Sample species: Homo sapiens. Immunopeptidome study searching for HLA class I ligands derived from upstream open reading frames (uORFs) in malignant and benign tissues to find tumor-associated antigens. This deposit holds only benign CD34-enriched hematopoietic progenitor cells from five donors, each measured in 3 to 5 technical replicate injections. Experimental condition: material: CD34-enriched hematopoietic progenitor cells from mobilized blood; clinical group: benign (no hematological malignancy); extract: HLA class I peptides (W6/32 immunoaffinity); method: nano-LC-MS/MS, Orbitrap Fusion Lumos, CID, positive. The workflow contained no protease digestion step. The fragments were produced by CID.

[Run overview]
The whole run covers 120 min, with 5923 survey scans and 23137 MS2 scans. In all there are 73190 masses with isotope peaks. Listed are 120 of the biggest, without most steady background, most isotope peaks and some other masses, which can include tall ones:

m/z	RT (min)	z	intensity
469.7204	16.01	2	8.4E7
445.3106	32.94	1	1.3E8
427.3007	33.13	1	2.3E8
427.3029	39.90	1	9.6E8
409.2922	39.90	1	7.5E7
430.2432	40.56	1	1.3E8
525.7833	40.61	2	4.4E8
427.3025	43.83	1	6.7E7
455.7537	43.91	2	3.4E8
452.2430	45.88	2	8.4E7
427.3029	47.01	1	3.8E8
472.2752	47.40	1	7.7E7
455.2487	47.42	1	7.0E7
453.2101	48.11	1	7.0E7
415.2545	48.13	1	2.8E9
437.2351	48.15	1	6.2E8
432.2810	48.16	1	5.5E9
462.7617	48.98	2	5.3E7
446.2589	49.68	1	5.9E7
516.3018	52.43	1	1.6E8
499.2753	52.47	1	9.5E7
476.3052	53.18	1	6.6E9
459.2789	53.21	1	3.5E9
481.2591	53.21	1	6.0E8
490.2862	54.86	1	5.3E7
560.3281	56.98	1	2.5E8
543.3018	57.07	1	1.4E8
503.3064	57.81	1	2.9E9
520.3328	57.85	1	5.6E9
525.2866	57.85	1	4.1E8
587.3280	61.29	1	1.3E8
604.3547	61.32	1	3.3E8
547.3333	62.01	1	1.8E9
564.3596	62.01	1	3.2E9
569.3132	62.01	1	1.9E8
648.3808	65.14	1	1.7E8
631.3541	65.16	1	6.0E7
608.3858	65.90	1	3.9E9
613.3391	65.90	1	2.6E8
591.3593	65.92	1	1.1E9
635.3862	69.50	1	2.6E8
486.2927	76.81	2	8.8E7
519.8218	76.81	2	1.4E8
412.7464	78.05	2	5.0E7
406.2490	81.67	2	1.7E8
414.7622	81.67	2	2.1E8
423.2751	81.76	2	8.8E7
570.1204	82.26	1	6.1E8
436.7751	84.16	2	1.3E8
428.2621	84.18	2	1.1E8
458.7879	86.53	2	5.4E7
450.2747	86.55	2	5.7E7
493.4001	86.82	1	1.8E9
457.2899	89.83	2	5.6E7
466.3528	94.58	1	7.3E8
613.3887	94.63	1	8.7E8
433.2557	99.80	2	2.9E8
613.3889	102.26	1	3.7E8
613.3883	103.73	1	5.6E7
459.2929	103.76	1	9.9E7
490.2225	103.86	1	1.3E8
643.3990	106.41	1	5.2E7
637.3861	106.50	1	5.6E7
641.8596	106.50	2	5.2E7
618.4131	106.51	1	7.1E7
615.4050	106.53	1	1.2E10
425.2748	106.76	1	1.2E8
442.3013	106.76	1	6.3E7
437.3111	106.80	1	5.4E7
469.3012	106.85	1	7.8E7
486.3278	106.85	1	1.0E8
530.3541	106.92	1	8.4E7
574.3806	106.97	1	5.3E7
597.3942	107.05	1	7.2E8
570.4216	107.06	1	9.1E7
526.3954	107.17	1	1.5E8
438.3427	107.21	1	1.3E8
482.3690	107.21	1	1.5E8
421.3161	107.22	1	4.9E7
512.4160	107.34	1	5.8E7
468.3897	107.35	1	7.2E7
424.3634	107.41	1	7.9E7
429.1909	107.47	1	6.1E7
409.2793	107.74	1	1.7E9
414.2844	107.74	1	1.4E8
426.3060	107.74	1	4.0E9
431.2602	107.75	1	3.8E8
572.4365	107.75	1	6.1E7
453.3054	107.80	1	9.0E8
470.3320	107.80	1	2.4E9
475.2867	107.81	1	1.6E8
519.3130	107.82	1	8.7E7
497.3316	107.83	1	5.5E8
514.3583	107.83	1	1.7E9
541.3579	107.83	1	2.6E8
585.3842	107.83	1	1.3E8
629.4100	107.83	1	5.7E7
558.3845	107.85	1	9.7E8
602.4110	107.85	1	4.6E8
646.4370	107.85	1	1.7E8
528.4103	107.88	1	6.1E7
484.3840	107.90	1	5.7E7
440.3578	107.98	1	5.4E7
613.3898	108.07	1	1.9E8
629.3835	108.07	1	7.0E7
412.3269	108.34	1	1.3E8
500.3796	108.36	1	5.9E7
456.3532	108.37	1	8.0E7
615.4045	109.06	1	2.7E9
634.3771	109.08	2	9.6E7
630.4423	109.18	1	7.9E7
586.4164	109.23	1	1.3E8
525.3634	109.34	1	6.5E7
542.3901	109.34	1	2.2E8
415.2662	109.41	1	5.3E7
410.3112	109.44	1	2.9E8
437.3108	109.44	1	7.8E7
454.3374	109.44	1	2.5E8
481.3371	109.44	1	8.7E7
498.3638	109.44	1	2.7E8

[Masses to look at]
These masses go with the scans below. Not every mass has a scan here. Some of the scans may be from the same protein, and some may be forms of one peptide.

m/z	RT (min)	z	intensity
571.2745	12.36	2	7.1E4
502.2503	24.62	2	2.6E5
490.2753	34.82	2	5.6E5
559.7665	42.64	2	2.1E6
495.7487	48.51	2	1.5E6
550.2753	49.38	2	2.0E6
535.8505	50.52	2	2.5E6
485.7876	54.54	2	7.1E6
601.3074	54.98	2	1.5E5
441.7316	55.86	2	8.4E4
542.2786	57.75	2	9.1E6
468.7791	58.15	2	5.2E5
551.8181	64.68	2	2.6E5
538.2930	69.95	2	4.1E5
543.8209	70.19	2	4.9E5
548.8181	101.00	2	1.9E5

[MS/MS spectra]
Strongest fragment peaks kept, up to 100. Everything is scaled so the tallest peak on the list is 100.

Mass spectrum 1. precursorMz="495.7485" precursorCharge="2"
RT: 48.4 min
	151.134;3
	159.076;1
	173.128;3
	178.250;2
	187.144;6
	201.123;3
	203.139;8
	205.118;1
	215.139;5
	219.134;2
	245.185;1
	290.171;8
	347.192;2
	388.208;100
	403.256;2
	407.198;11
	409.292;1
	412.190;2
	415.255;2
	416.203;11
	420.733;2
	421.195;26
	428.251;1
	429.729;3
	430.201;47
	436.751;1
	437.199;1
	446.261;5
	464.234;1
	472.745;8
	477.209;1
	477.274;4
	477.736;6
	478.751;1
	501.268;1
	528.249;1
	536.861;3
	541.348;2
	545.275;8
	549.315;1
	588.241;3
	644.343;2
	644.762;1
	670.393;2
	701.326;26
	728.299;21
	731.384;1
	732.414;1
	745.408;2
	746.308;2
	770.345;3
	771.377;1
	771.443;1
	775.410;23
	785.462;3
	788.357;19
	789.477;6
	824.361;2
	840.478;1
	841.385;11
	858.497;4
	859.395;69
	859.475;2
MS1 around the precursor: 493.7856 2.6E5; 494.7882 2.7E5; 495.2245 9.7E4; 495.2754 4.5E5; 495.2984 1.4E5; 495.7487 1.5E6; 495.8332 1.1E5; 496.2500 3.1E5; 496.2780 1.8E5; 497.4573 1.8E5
Best match: THFSDISAL
Reliability: 0.98
Source protein: Neuroguidin (NGDN, Q8NEJ9)
Ion assignments:
b8	859.395
b8 2+	430.201
b6	701.326
b8-H2O 2+	421.195
b7	788.357
b8-H2O	841.385
y2	203.139
y3	290.171
internal-IS-CO	173.128
b7-H2O	770.345
b5	588.241
internal-IS	201.123
y4	403.256
internal-SA	159.076

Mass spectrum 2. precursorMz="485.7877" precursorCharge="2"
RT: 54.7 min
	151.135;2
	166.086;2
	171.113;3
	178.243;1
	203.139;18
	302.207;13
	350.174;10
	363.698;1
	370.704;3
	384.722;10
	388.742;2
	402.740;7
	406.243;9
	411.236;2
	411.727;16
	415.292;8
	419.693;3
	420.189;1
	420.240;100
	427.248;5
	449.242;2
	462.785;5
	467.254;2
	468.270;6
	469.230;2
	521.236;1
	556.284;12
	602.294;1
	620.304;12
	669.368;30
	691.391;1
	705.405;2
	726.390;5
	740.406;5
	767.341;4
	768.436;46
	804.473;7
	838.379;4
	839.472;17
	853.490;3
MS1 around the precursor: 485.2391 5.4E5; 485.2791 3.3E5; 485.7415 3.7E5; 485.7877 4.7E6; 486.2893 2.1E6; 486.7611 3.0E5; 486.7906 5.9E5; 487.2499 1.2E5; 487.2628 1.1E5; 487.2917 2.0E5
Best match: VRNEGIVAL
Reliability: 0.55
Other candidates: DRNAVIVAL (0.35)
Ion assignments for the leading candidate:
b8 2+	420.240
b7	768.436
b6	669.368
y2	203.139
b8	839.472
b8-NH3 2+	411.727
y3	302.207
b5	556.284
b7 2+	384.722
y4	415.292
y8-H2O 2+	427.248
y8-H2O	853.490
internal-GI	171.113
b8-H2O 2+	411.236
Apparently also in the isolation window: FQSSAVM[Oxidation]AL (2+, m/z 485.24): y3 350.174, y4 449.242, b5 521.236, b6 620.304, b7 767.341, b8 838.379

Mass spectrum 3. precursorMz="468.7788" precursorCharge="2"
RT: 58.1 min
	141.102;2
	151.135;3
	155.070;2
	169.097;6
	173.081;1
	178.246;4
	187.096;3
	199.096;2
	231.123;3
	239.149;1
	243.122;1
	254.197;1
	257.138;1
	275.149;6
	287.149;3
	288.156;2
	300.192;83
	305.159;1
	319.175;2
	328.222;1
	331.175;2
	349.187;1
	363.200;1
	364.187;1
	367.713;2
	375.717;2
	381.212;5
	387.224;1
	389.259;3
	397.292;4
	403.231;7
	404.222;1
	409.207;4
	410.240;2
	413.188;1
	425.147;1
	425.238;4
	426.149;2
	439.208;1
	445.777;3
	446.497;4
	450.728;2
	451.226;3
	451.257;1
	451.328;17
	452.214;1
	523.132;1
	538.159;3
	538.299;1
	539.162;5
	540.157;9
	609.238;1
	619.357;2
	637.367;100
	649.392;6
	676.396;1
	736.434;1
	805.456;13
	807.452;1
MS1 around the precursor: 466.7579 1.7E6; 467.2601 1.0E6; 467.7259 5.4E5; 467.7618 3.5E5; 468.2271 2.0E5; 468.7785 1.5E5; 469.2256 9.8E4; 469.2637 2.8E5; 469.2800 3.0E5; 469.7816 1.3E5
Best match: SLSHLVPAL
Reliability: 0.99
Source protein: Integrator complex subunit 4 (INTS4, Q96HW7)
Ion assignments:
b6	637.367
y3	300.192
b8	805.456
b8 2+	403.231
internal-PA	169.097
b3	288.156
b6-H2O	619.357
internal-PA-CO	141.102
b7 2+	367.713
y7	736.434
b5	538.299

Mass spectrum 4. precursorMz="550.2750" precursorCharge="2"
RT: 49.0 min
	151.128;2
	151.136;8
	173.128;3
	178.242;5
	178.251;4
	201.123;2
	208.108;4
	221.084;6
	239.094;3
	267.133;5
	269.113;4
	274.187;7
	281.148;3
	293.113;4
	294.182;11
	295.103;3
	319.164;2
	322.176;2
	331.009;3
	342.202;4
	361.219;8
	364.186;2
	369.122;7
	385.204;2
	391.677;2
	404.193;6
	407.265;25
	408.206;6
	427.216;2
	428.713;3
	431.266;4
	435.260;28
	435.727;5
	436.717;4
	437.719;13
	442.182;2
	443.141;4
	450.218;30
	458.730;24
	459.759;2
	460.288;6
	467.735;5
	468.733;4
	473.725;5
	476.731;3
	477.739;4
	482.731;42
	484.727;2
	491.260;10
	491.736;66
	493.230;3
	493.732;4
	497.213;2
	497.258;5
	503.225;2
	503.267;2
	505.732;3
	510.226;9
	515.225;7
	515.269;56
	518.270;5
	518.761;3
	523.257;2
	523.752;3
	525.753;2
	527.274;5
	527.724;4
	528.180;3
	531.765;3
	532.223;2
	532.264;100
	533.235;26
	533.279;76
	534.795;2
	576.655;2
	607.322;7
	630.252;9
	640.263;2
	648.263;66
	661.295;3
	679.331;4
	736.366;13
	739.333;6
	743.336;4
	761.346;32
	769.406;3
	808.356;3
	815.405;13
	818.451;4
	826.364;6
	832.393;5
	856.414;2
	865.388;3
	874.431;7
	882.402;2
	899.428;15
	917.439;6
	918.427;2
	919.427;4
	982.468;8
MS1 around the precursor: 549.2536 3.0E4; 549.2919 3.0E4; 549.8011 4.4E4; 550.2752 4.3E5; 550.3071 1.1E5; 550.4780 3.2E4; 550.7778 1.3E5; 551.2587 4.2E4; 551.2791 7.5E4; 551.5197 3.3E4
Best match: SLYEM[Oxidation]VSRV
Reliability: 0.99
Source protein: FACT complex subunit SSRP1 (SSRP1, Q08945)
Ion assignments:
b8 2+	491.736
b8-H2O 2+	482.731
y7 2+	450.218
y7	899.428
y6	736.366
y3	361.219
b8	982.468
y5	607.322
y2	274.187
b6	739.333
b7	826.364
y4	460.288
b7-H2O	808.356
b4	493.230
a2	173.128
y7-NH3	882.402
b2	201.123
b3	364.186
b5	640.263

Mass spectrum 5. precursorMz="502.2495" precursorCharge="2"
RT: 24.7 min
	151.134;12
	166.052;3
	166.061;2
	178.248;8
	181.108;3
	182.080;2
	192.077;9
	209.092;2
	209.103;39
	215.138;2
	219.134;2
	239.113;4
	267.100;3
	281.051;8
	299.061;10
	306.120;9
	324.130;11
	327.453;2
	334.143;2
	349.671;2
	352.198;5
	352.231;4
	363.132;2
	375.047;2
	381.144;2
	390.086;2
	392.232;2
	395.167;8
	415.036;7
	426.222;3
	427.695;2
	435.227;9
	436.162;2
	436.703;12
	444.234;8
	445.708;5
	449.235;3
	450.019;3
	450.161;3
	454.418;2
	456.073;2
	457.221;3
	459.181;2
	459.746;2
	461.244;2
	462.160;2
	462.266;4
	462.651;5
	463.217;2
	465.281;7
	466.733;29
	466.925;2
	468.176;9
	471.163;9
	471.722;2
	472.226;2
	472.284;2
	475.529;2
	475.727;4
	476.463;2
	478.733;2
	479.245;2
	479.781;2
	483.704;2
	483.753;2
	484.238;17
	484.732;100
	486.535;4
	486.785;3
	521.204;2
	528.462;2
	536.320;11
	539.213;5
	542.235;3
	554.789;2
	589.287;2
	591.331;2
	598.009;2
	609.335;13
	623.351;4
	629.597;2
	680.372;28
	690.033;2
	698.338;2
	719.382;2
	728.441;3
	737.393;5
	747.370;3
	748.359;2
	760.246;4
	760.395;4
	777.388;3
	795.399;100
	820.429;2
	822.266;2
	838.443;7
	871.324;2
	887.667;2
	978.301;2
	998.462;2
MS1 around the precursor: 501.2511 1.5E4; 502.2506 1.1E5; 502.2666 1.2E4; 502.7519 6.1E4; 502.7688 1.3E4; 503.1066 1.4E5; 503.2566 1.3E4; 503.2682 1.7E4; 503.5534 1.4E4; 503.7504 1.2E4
Best match: THILASNTM[Oxidation]
Reliability: 0.90
Source protein: Protein SON (SON, P18583)
Ion assignments:
b5	536.320
y4	468.176
b8	838.443
b4	465.281
b7	737.393
b3	352.198
y5	539.213
b6	623.351
b2	239.113
y2	267.100
y7-H2O	747.370
y1	166.052
y4-H2O	450.161
y3-H2O	363.132
b8-H2O	820.429
y7-NH3	748.359
b7-H2O	719.382
y5-H2O	521.204
y3	381.144
Apparently also in the isolation window: AHDAFRSSL (2+, m/z 502.25): b2 209.103, y2 219.134, b3 324.130, b4 395.167, y4 462.266, b5 542.235, y5 609.335, y6 680.372, b6 698.338, y7 795.399

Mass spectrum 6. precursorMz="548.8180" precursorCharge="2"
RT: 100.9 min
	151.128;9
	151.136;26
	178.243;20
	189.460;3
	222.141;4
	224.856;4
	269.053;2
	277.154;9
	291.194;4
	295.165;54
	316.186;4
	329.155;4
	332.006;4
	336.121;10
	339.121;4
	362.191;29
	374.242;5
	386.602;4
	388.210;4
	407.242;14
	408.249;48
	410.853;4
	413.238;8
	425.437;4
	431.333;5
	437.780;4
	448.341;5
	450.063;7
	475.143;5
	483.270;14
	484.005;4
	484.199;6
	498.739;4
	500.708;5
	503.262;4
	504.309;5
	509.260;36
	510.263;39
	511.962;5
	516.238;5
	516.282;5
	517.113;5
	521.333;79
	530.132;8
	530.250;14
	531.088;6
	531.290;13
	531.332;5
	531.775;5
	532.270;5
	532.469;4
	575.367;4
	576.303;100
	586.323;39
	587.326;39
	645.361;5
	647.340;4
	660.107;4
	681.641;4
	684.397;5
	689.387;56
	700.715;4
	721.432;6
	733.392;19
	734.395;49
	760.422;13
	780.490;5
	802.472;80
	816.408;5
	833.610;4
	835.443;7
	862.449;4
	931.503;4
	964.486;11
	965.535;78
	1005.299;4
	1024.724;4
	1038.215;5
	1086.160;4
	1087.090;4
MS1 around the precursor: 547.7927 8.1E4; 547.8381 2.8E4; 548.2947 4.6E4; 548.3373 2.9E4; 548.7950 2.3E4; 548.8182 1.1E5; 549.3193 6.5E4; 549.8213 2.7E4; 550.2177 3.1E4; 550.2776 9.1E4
Best match: LLDAYLLYI
Reliability: 0.99
Source protein: Dolichyl-diphosphooligosaccharide--protein glycosyltransferase subunit DAD1 (DAD1, P61803)
Ion assignments:
b5	576.303
b7	802.472
y4	521.333
b8	965.535
b6	689.387
y2	295.165
y3	408.249
y2-H2O	277.154
b4	413.238
y5	684.397
Apparently also in the isolation window: FLPDIFTEL (2+, m/z 547.79): y3 362.191, y4 509.260, b5 586.323, b6 733.392

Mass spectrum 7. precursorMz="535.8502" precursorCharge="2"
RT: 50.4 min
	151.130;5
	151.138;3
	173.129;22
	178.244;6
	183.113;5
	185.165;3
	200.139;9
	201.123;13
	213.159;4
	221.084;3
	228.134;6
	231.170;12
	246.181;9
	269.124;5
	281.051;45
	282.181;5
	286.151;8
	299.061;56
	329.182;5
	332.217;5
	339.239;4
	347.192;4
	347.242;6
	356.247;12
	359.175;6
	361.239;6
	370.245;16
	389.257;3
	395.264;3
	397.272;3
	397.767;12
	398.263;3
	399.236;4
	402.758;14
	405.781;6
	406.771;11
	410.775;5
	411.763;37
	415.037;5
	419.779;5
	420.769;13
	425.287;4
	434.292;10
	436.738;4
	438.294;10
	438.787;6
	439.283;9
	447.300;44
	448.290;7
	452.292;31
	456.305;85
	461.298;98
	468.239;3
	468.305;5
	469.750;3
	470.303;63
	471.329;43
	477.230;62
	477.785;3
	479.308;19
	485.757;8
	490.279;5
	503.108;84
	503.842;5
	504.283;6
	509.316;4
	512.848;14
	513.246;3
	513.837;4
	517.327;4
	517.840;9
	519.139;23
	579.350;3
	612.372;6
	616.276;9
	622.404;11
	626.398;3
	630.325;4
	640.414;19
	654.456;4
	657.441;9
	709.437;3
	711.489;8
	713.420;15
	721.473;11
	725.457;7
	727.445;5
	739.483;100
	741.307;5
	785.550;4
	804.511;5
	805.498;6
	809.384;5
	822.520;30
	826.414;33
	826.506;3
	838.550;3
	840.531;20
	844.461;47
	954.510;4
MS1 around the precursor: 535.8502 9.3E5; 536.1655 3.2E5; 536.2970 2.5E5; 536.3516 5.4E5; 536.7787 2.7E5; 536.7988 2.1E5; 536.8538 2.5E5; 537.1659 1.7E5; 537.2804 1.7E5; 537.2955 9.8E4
Best match: ERLKLVTVL
Reliability: 0.99
Source protein: Zinc transporter ZIP9 (SLC39A9, Q9NUM3)
Ion assignments:
b6	739.483
b8-H2O 2+	461.298
b8 2+	470.303
y8 2+	471.329
b7-H2O 2+	411.763
b7-H2O	822.520
b7	840.531
b5	640.414
b6 2+	370.245
b7 2+	420.769
y2	231.170
b5-H2O	622.404
b6-H2O	721.473
a6	711.489
b2	286.151
b6-H2O 2+	361.239
b2-NH3	269.124
y3	332.217
b3	399.236
b4-H2O	509.316
y7	785.550
y2-H2O	213.159
y6-H2O	654.456
Apparently also in the isolation window: NLMEQPIKV (2+, m/z 536.30): b2 228.134, y2 246.181, b3 359.175, b5 616.276, y6 713.420, b7 826.414, y7 844.461, b8 954.510

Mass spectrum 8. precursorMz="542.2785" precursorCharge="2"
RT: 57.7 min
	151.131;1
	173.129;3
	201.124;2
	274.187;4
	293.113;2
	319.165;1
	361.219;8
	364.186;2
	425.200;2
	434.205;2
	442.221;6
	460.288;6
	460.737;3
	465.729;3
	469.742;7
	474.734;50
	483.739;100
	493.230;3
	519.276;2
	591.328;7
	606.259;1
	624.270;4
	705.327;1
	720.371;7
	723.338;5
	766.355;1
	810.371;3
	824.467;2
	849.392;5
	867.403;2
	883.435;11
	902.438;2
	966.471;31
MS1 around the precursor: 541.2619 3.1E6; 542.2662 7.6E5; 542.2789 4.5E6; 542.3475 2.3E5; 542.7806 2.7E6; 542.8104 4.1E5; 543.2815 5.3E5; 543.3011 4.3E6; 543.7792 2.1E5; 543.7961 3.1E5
Relative to scan 4, the neutral mass is about 15.99 Da lighter. Recurring here: that scan's b2, b3, b4, y2, y3 and y4. Shifted by that mass, divided by the ion's charge: that scan's b5 to 624.270, b6 to 723.338, b7 to 810.371, b8 to 966.471, b8 2+ to 483.739.
Best match: SLYEMVSRV
Reliability: 0.99
Source protein: FACT complex subunit SSRP1 (SSRP1, Q08945)
Ion assignments:
b8 2+	483.739
b8-H2O 2+	474.734
b8	966.471
y7	883.435
y3	361.219
y6	720.371
y5	591.328
y4	460.288
y7 2+	442.221
b6	723.338
y2	274.187
b5	624.270
b7	810.371
a2	173.129
b4	493.230
b3	364.186
b2	201.124
internal-YE	293.113
b5-H2O	606.259
b6-H2O	705.327

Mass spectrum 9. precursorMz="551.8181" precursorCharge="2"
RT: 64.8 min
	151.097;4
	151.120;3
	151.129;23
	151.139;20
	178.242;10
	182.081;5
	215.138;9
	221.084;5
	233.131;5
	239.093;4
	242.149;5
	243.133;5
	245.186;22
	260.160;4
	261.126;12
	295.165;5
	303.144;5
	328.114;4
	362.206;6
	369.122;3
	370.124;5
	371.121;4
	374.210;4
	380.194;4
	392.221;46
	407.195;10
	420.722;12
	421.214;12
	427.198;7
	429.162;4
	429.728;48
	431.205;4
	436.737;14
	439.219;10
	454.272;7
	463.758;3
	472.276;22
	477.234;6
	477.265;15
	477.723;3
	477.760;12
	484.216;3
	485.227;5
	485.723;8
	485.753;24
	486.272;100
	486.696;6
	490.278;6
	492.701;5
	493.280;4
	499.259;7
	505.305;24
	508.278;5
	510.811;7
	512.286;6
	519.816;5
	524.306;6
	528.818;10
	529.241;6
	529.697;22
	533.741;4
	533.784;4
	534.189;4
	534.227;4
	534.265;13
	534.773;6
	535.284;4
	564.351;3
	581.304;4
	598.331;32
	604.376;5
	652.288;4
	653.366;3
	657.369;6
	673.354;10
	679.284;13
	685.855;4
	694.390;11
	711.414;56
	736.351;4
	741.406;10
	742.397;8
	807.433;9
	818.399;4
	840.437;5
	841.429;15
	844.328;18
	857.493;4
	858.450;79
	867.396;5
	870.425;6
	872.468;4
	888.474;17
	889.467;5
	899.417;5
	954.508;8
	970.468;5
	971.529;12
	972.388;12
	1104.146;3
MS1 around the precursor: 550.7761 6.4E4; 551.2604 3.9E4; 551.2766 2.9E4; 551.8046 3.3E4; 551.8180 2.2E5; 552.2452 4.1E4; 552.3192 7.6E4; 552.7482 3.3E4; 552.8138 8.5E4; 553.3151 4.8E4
Best match: QRDVVIM[Oxidation]LL
Reliability: 0.99
Source protein: Ras-related protein Rab-37 (RAB37, Q96AX2)
Ion assignments:
b8 2+	486.272
b7	858.450
b6	711.414
b7 2+	429.728
y3	392.221
b5	598.331
y4	505.305
y2	245.186
b7-NH3	841.429
b8-H2O 2+	477.265
b7-H2O 2+	420.722
internal-IM[Oxidation]	261.126
b8-NH3 2+	477.760
b8	971.529
b7-NH3 2+	421.214
b6-NH3	694.390
b8-NH3	954.508
b4	499.259
precursor-CH4SO 2+	519.816
b7-H2O	840.437
y5	604.376
internal-IM[Oxidation]-CO	233.131
b5-NH3	581.304
y3-H2O	374.210

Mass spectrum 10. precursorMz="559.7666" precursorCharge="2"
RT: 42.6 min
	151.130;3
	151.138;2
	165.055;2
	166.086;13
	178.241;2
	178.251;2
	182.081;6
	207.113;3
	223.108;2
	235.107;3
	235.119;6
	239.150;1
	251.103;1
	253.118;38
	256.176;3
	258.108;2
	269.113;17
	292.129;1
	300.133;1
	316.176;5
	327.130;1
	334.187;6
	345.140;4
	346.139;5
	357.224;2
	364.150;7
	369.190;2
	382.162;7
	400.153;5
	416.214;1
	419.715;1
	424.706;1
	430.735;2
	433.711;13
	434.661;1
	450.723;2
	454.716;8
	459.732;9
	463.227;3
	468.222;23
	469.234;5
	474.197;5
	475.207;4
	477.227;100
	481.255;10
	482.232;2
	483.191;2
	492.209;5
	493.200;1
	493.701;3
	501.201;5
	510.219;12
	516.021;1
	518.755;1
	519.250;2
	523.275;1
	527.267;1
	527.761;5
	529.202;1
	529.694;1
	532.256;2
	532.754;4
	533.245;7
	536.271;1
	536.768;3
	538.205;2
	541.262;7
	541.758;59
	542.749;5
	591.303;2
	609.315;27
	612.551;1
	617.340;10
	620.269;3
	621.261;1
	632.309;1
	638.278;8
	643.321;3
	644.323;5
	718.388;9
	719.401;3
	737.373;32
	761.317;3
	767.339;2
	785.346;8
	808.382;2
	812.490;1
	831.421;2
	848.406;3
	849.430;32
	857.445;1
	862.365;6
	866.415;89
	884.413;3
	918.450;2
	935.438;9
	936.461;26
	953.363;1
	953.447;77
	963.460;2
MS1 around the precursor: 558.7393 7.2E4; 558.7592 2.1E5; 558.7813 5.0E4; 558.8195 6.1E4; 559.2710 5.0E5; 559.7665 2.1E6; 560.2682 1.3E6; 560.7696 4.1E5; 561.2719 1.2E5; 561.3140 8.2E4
Best match: HPVFQQESF
Reliability: 0.99
Source protein: Methylated-DNA--protein-cysteine methyltransferase (MGMT, P16455)
Ion assignments:
b8 2+	477.227
b7	866.415
b8	953.447
y2	253.118
b6	737.373
b5	609.315
b8-H2O 2+	468.222
b7 2+	433.711
y1	166.086
y4	510.219
b4	481.255
b8-H2O	935.438
y6	785.346
y5	638.278
y3	382.162
y3-H2O	364.150
b2	235.119
b3	334.187
y4-H2O	492.209
b3-H2O	316.176
internal-QES	345.140
y2-H2O	235.107
b7-H2O	848.406
y5-H2O	620.269
y7	884.413
y8-H2O	963.460
b5-H2O	591.303
b6 2+	369.190
y6-H2O	767.339
internal-QE	258.108
b7-H2O 2+	424.706
internal-QES-H2O	327.130

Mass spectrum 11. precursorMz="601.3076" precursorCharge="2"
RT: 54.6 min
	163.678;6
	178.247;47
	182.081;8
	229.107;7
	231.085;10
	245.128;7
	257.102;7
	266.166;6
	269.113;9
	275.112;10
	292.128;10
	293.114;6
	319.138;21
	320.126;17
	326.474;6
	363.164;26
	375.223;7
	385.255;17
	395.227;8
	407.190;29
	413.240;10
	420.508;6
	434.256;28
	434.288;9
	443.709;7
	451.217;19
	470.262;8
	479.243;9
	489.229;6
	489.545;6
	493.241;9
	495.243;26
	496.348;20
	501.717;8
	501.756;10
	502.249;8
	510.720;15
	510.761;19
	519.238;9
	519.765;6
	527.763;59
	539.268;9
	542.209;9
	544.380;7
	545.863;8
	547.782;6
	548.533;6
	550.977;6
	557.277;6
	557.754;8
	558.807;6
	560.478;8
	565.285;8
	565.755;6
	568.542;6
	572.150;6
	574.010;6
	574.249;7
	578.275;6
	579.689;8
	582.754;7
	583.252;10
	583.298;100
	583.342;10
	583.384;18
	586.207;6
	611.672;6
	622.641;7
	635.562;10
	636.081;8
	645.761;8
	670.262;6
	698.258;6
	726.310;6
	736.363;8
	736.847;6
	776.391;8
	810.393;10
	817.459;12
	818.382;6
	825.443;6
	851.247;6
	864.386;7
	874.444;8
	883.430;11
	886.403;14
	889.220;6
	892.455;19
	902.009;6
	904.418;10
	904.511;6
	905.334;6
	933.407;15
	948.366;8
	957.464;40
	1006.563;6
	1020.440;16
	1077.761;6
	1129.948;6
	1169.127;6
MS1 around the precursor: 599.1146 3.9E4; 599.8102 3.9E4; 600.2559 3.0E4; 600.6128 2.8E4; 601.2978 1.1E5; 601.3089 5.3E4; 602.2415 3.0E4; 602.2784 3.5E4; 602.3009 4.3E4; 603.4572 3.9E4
Best match: not identified

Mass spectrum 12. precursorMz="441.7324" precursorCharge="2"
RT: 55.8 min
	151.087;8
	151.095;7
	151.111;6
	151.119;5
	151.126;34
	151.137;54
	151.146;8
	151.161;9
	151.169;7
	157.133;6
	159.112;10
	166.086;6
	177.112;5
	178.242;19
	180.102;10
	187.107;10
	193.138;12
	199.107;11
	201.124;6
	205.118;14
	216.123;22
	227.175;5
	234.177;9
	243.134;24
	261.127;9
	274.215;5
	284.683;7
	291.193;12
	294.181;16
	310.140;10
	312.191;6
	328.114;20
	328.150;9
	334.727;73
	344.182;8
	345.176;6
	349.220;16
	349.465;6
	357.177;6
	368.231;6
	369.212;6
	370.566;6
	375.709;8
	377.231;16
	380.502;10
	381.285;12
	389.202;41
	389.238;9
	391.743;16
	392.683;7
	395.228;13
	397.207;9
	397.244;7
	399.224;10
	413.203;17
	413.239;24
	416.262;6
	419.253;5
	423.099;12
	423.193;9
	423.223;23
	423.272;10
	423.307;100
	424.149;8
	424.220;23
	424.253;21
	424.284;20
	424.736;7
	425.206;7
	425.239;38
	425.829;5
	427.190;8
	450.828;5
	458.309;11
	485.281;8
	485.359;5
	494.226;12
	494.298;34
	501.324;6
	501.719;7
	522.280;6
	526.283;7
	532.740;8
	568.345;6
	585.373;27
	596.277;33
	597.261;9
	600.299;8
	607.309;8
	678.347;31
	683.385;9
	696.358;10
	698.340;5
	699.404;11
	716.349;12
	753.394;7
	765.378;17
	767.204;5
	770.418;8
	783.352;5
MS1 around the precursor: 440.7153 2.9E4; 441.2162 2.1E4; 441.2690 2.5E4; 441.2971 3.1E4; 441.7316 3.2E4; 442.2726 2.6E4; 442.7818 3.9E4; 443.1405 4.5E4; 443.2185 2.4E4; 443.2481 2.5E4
Best match: SVYGSLASV
Reliability: 0.90
Source protein: Hydroxymethylglutaryl-CoA synthase, cytoplasmic (HMGCS1, Q01581)
Ion assignments:
b7	678.347
b8	765.378
y2	205.118
b5	494.226
a2	159.112
y7	696.358
b2	187.107
y4	389.238
b6	607.309

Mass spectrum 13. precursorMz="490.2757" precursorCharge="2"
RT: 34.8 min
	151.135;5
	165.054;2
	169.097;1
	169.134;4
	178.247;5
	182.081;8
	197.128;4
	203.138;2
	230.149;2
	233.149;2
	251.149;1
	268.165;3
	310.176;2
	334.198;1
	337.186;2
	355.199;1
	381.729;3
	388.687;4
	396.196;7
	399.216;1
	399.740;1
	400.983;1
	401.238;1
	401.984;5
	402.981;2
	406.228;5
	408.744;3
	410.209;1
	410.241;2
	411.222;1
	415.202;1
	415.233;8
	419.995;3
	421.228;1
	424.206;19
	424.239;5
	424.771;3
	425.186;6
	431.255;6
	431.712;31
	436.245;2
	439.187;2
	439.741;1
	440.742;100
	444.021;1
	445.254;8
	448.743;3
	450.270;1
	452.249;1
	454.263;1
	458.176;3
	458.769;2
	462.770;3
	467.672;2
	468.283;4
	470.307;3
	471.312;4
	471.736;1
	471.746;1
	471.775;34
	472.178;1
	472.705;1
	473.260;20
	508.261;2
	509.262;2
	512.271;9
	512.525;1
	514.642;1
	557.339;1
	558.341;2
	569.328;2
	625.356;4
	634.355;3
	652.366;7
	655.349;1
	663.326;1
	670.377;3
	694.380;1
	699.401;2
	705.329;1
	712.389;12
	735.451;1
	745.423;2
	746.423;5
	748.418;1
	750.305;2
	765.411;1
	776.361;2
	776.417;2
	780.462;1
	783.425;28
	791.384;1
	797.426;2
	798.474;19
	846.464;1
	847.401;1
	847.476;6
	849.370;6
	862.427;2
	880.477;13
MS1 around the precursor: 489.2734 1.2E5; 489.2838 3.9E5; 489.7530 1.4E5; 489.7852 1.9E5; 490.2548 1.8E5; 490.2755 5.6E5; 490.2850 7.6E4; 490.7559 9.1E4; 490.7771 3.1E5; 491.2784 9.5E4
Best match: VPASLTTKY
Reliability: 0.99
Source protein: Ubinuclein-1 (UBN1, Q9NPG3) (or a close relative)
Ion assignments:
y8 2+	440.742
y7	783.425
b8	798.474
y8	880.477
y6	712.389
y4	512.271
y1	182.081
b7-H2O	652.366
b2	197.128
a2	169.134
b5	468.283
y5	625.356
b7	670.377
b3	268.165
b6	569.328
y2	310.176
b4-H2O	337.186
internal-TK	230.149
b5-H2O	450.270
internal-PA	169.097
y6-H2O	694.380
y3	411.222
b8 2+	399.740
y7-H2O	765.411
b4	355.199
b8-H2O	780.462
Apparently also in the isolation window: TRVLSSTTL (2+, m/z 489.28): y2 233.149, y3 334.198, y4 421.228, b4 470.307, y5 508.261, b5 557.339, b7 745.423, b8 846.464

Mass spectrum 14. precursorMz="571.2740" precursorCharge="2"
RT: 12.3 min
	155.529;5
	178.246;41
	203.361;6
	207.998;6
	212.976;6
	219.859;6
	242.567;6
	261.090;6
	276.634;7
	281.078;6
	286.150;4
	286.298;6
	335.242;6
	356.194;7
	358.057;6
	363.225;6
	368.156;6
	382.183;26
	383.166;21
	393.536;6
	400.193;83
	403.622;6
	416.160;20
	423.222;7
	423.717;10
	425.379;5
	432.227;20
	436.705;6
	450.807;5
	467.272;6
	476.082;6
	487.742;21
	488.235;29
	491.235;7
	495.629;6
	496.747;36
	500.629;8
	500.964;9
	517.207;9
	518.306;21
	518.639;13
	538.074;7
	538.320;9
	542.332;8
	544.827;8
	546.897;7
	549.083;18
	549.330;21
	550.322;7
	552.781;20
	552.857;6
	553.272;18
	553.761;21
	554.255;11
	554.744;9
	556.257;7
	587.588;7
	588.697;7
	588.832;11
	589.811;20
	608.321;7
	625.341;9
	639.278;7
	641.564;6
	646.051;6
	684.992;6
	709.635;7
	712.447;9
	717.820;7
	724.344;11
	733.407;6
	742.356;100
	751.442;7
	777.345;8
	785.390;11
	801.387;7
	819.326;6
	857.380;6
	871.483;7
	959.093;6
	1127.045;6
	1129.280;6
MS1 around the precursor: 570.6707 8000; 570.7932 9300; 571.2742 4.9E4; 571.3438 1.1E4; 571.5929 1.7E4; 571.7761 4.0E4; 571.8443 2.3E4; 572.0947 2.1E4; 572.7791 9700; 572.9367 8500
Best match: QRDPKTHEM
Reliability: 0.99
Source protein: Phosphatidylinositol 3-kinase catalytic subunit type 3 (PIK3C3, Q8NEB9)
Ion assignments:
y6	742.356
b3	400.193
b8 2+	496.747
b8-NH3 2+	488.235
b3-H2O	382.183
b3-NH3	383.166
b8-H2O 2+	487.742
y3	416.160
b7 2+	432.227
y6-H2O	724.344
b7-NH3 2+	423.717
y4	517.207
b5	625.341
b7-H2O 2+	423.222
y2-H2O	261.090
internal-THE	368.156
y7	857.380

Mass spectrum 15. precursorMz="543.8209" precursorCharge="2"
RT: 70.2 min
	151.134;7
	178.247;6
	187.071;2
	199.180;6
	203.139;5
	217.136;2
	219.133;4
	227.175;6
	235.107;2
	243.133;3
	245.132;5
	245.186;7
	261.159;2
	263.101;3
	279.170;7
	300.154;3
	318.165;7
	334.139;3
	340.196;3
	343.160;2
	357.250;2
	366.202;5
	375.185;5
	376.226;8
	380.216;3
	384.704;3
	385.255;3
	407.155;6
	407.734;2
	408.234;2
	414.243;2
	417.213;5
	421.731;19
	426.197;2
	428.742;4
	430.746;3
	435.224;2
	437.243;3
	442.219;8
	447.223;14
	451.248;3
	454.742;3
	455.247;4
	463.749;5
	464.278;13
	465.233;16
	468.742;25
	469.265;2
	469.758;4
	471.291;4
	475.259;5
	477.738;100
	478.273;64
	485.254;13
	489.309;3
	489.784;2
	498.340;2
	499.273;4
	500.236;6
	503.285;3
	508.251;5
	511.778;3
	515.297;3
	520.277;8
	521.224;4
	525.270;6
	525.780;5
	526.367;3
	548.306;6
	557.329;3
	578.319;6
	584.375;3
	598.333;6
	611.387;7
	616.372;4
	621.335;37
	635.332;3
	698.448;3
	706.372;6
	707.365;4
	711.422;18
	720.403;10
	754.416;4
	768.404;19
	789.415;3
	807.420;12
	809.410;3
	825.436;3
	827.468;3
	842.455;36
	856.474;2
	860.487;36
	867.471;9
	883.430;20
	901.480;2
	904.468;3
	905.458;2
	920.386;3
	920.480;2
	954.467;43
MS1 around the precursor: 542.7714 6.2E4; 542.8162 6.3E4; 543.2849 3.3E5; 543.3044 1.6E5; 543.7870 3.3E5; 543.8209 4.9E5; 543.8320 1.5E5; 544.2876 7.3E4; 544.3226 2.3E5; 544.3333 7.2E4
Against scan 9, the neutral mass is about 15.99 Da lighter. The peaks in common include scan 9's b5 and y2. Shifted by that mass, divided by the ion's charge: that scan's b7 to 842.455, b7 2+ to 421.731, b8 2+ to 478.273, y3 to 376.226, y4 to 489.309.
Best match: QRDVVIMLL
Reliability: 0.90
Source protein: Ras-related protein Rab-37 (RAB37, Q96AX2)
Ion assignments:
b8 2+	478.273
b7	842.455
b7 2+	421.731
y3	376.226
y2	245.186
b5	598.333
y2-H2O	227.175
b8-NH3 2+	469.758
y4	489.309
b7-NH3	825.436
b8-H2O 2+	469.265

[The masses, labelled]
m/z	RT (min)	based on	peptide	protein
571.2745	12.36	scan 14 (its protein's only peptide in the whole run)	QRDPKTHEM	PIK3C3 (rests on one peptide)
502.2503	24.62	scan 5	THILASNTM[Oxidation]	SON
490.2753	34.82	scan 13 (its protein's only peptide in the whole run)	VPASLTTKY	UBN1 (or a close relative) (rests on one peptide)
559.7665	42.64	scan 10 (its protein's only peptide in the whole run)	HPVFQQESF	MGMT (rests on one peptide)
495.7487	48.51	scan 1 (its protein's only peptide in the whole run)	THFSDISAL	NGDN (rests on one peptide)
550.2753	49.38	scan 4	SLYEM[Oxidation]VSRV	SSRP1
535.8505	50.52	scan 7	ERLKLVTVL	SLC39A9
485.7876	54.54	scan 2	VRNEGIVAL (uncertain)	-
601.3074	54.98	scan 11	not assigned	-
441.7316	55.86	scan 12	SVYGSLASV	HMGCS1
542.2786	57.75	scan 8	SLYEMVSRV	SSRP1
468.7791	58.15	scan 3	SLSHLVPAL	INTS4
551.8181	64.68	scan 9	QRDVVIM[Oxidation]LL	RAB37
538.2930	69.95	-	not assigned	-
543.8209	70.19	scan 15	QRDVVIMLL	RAB37
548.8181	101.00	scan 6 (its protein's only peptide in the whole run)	LLDAYLLYI	DAD1 (rests on one peptide)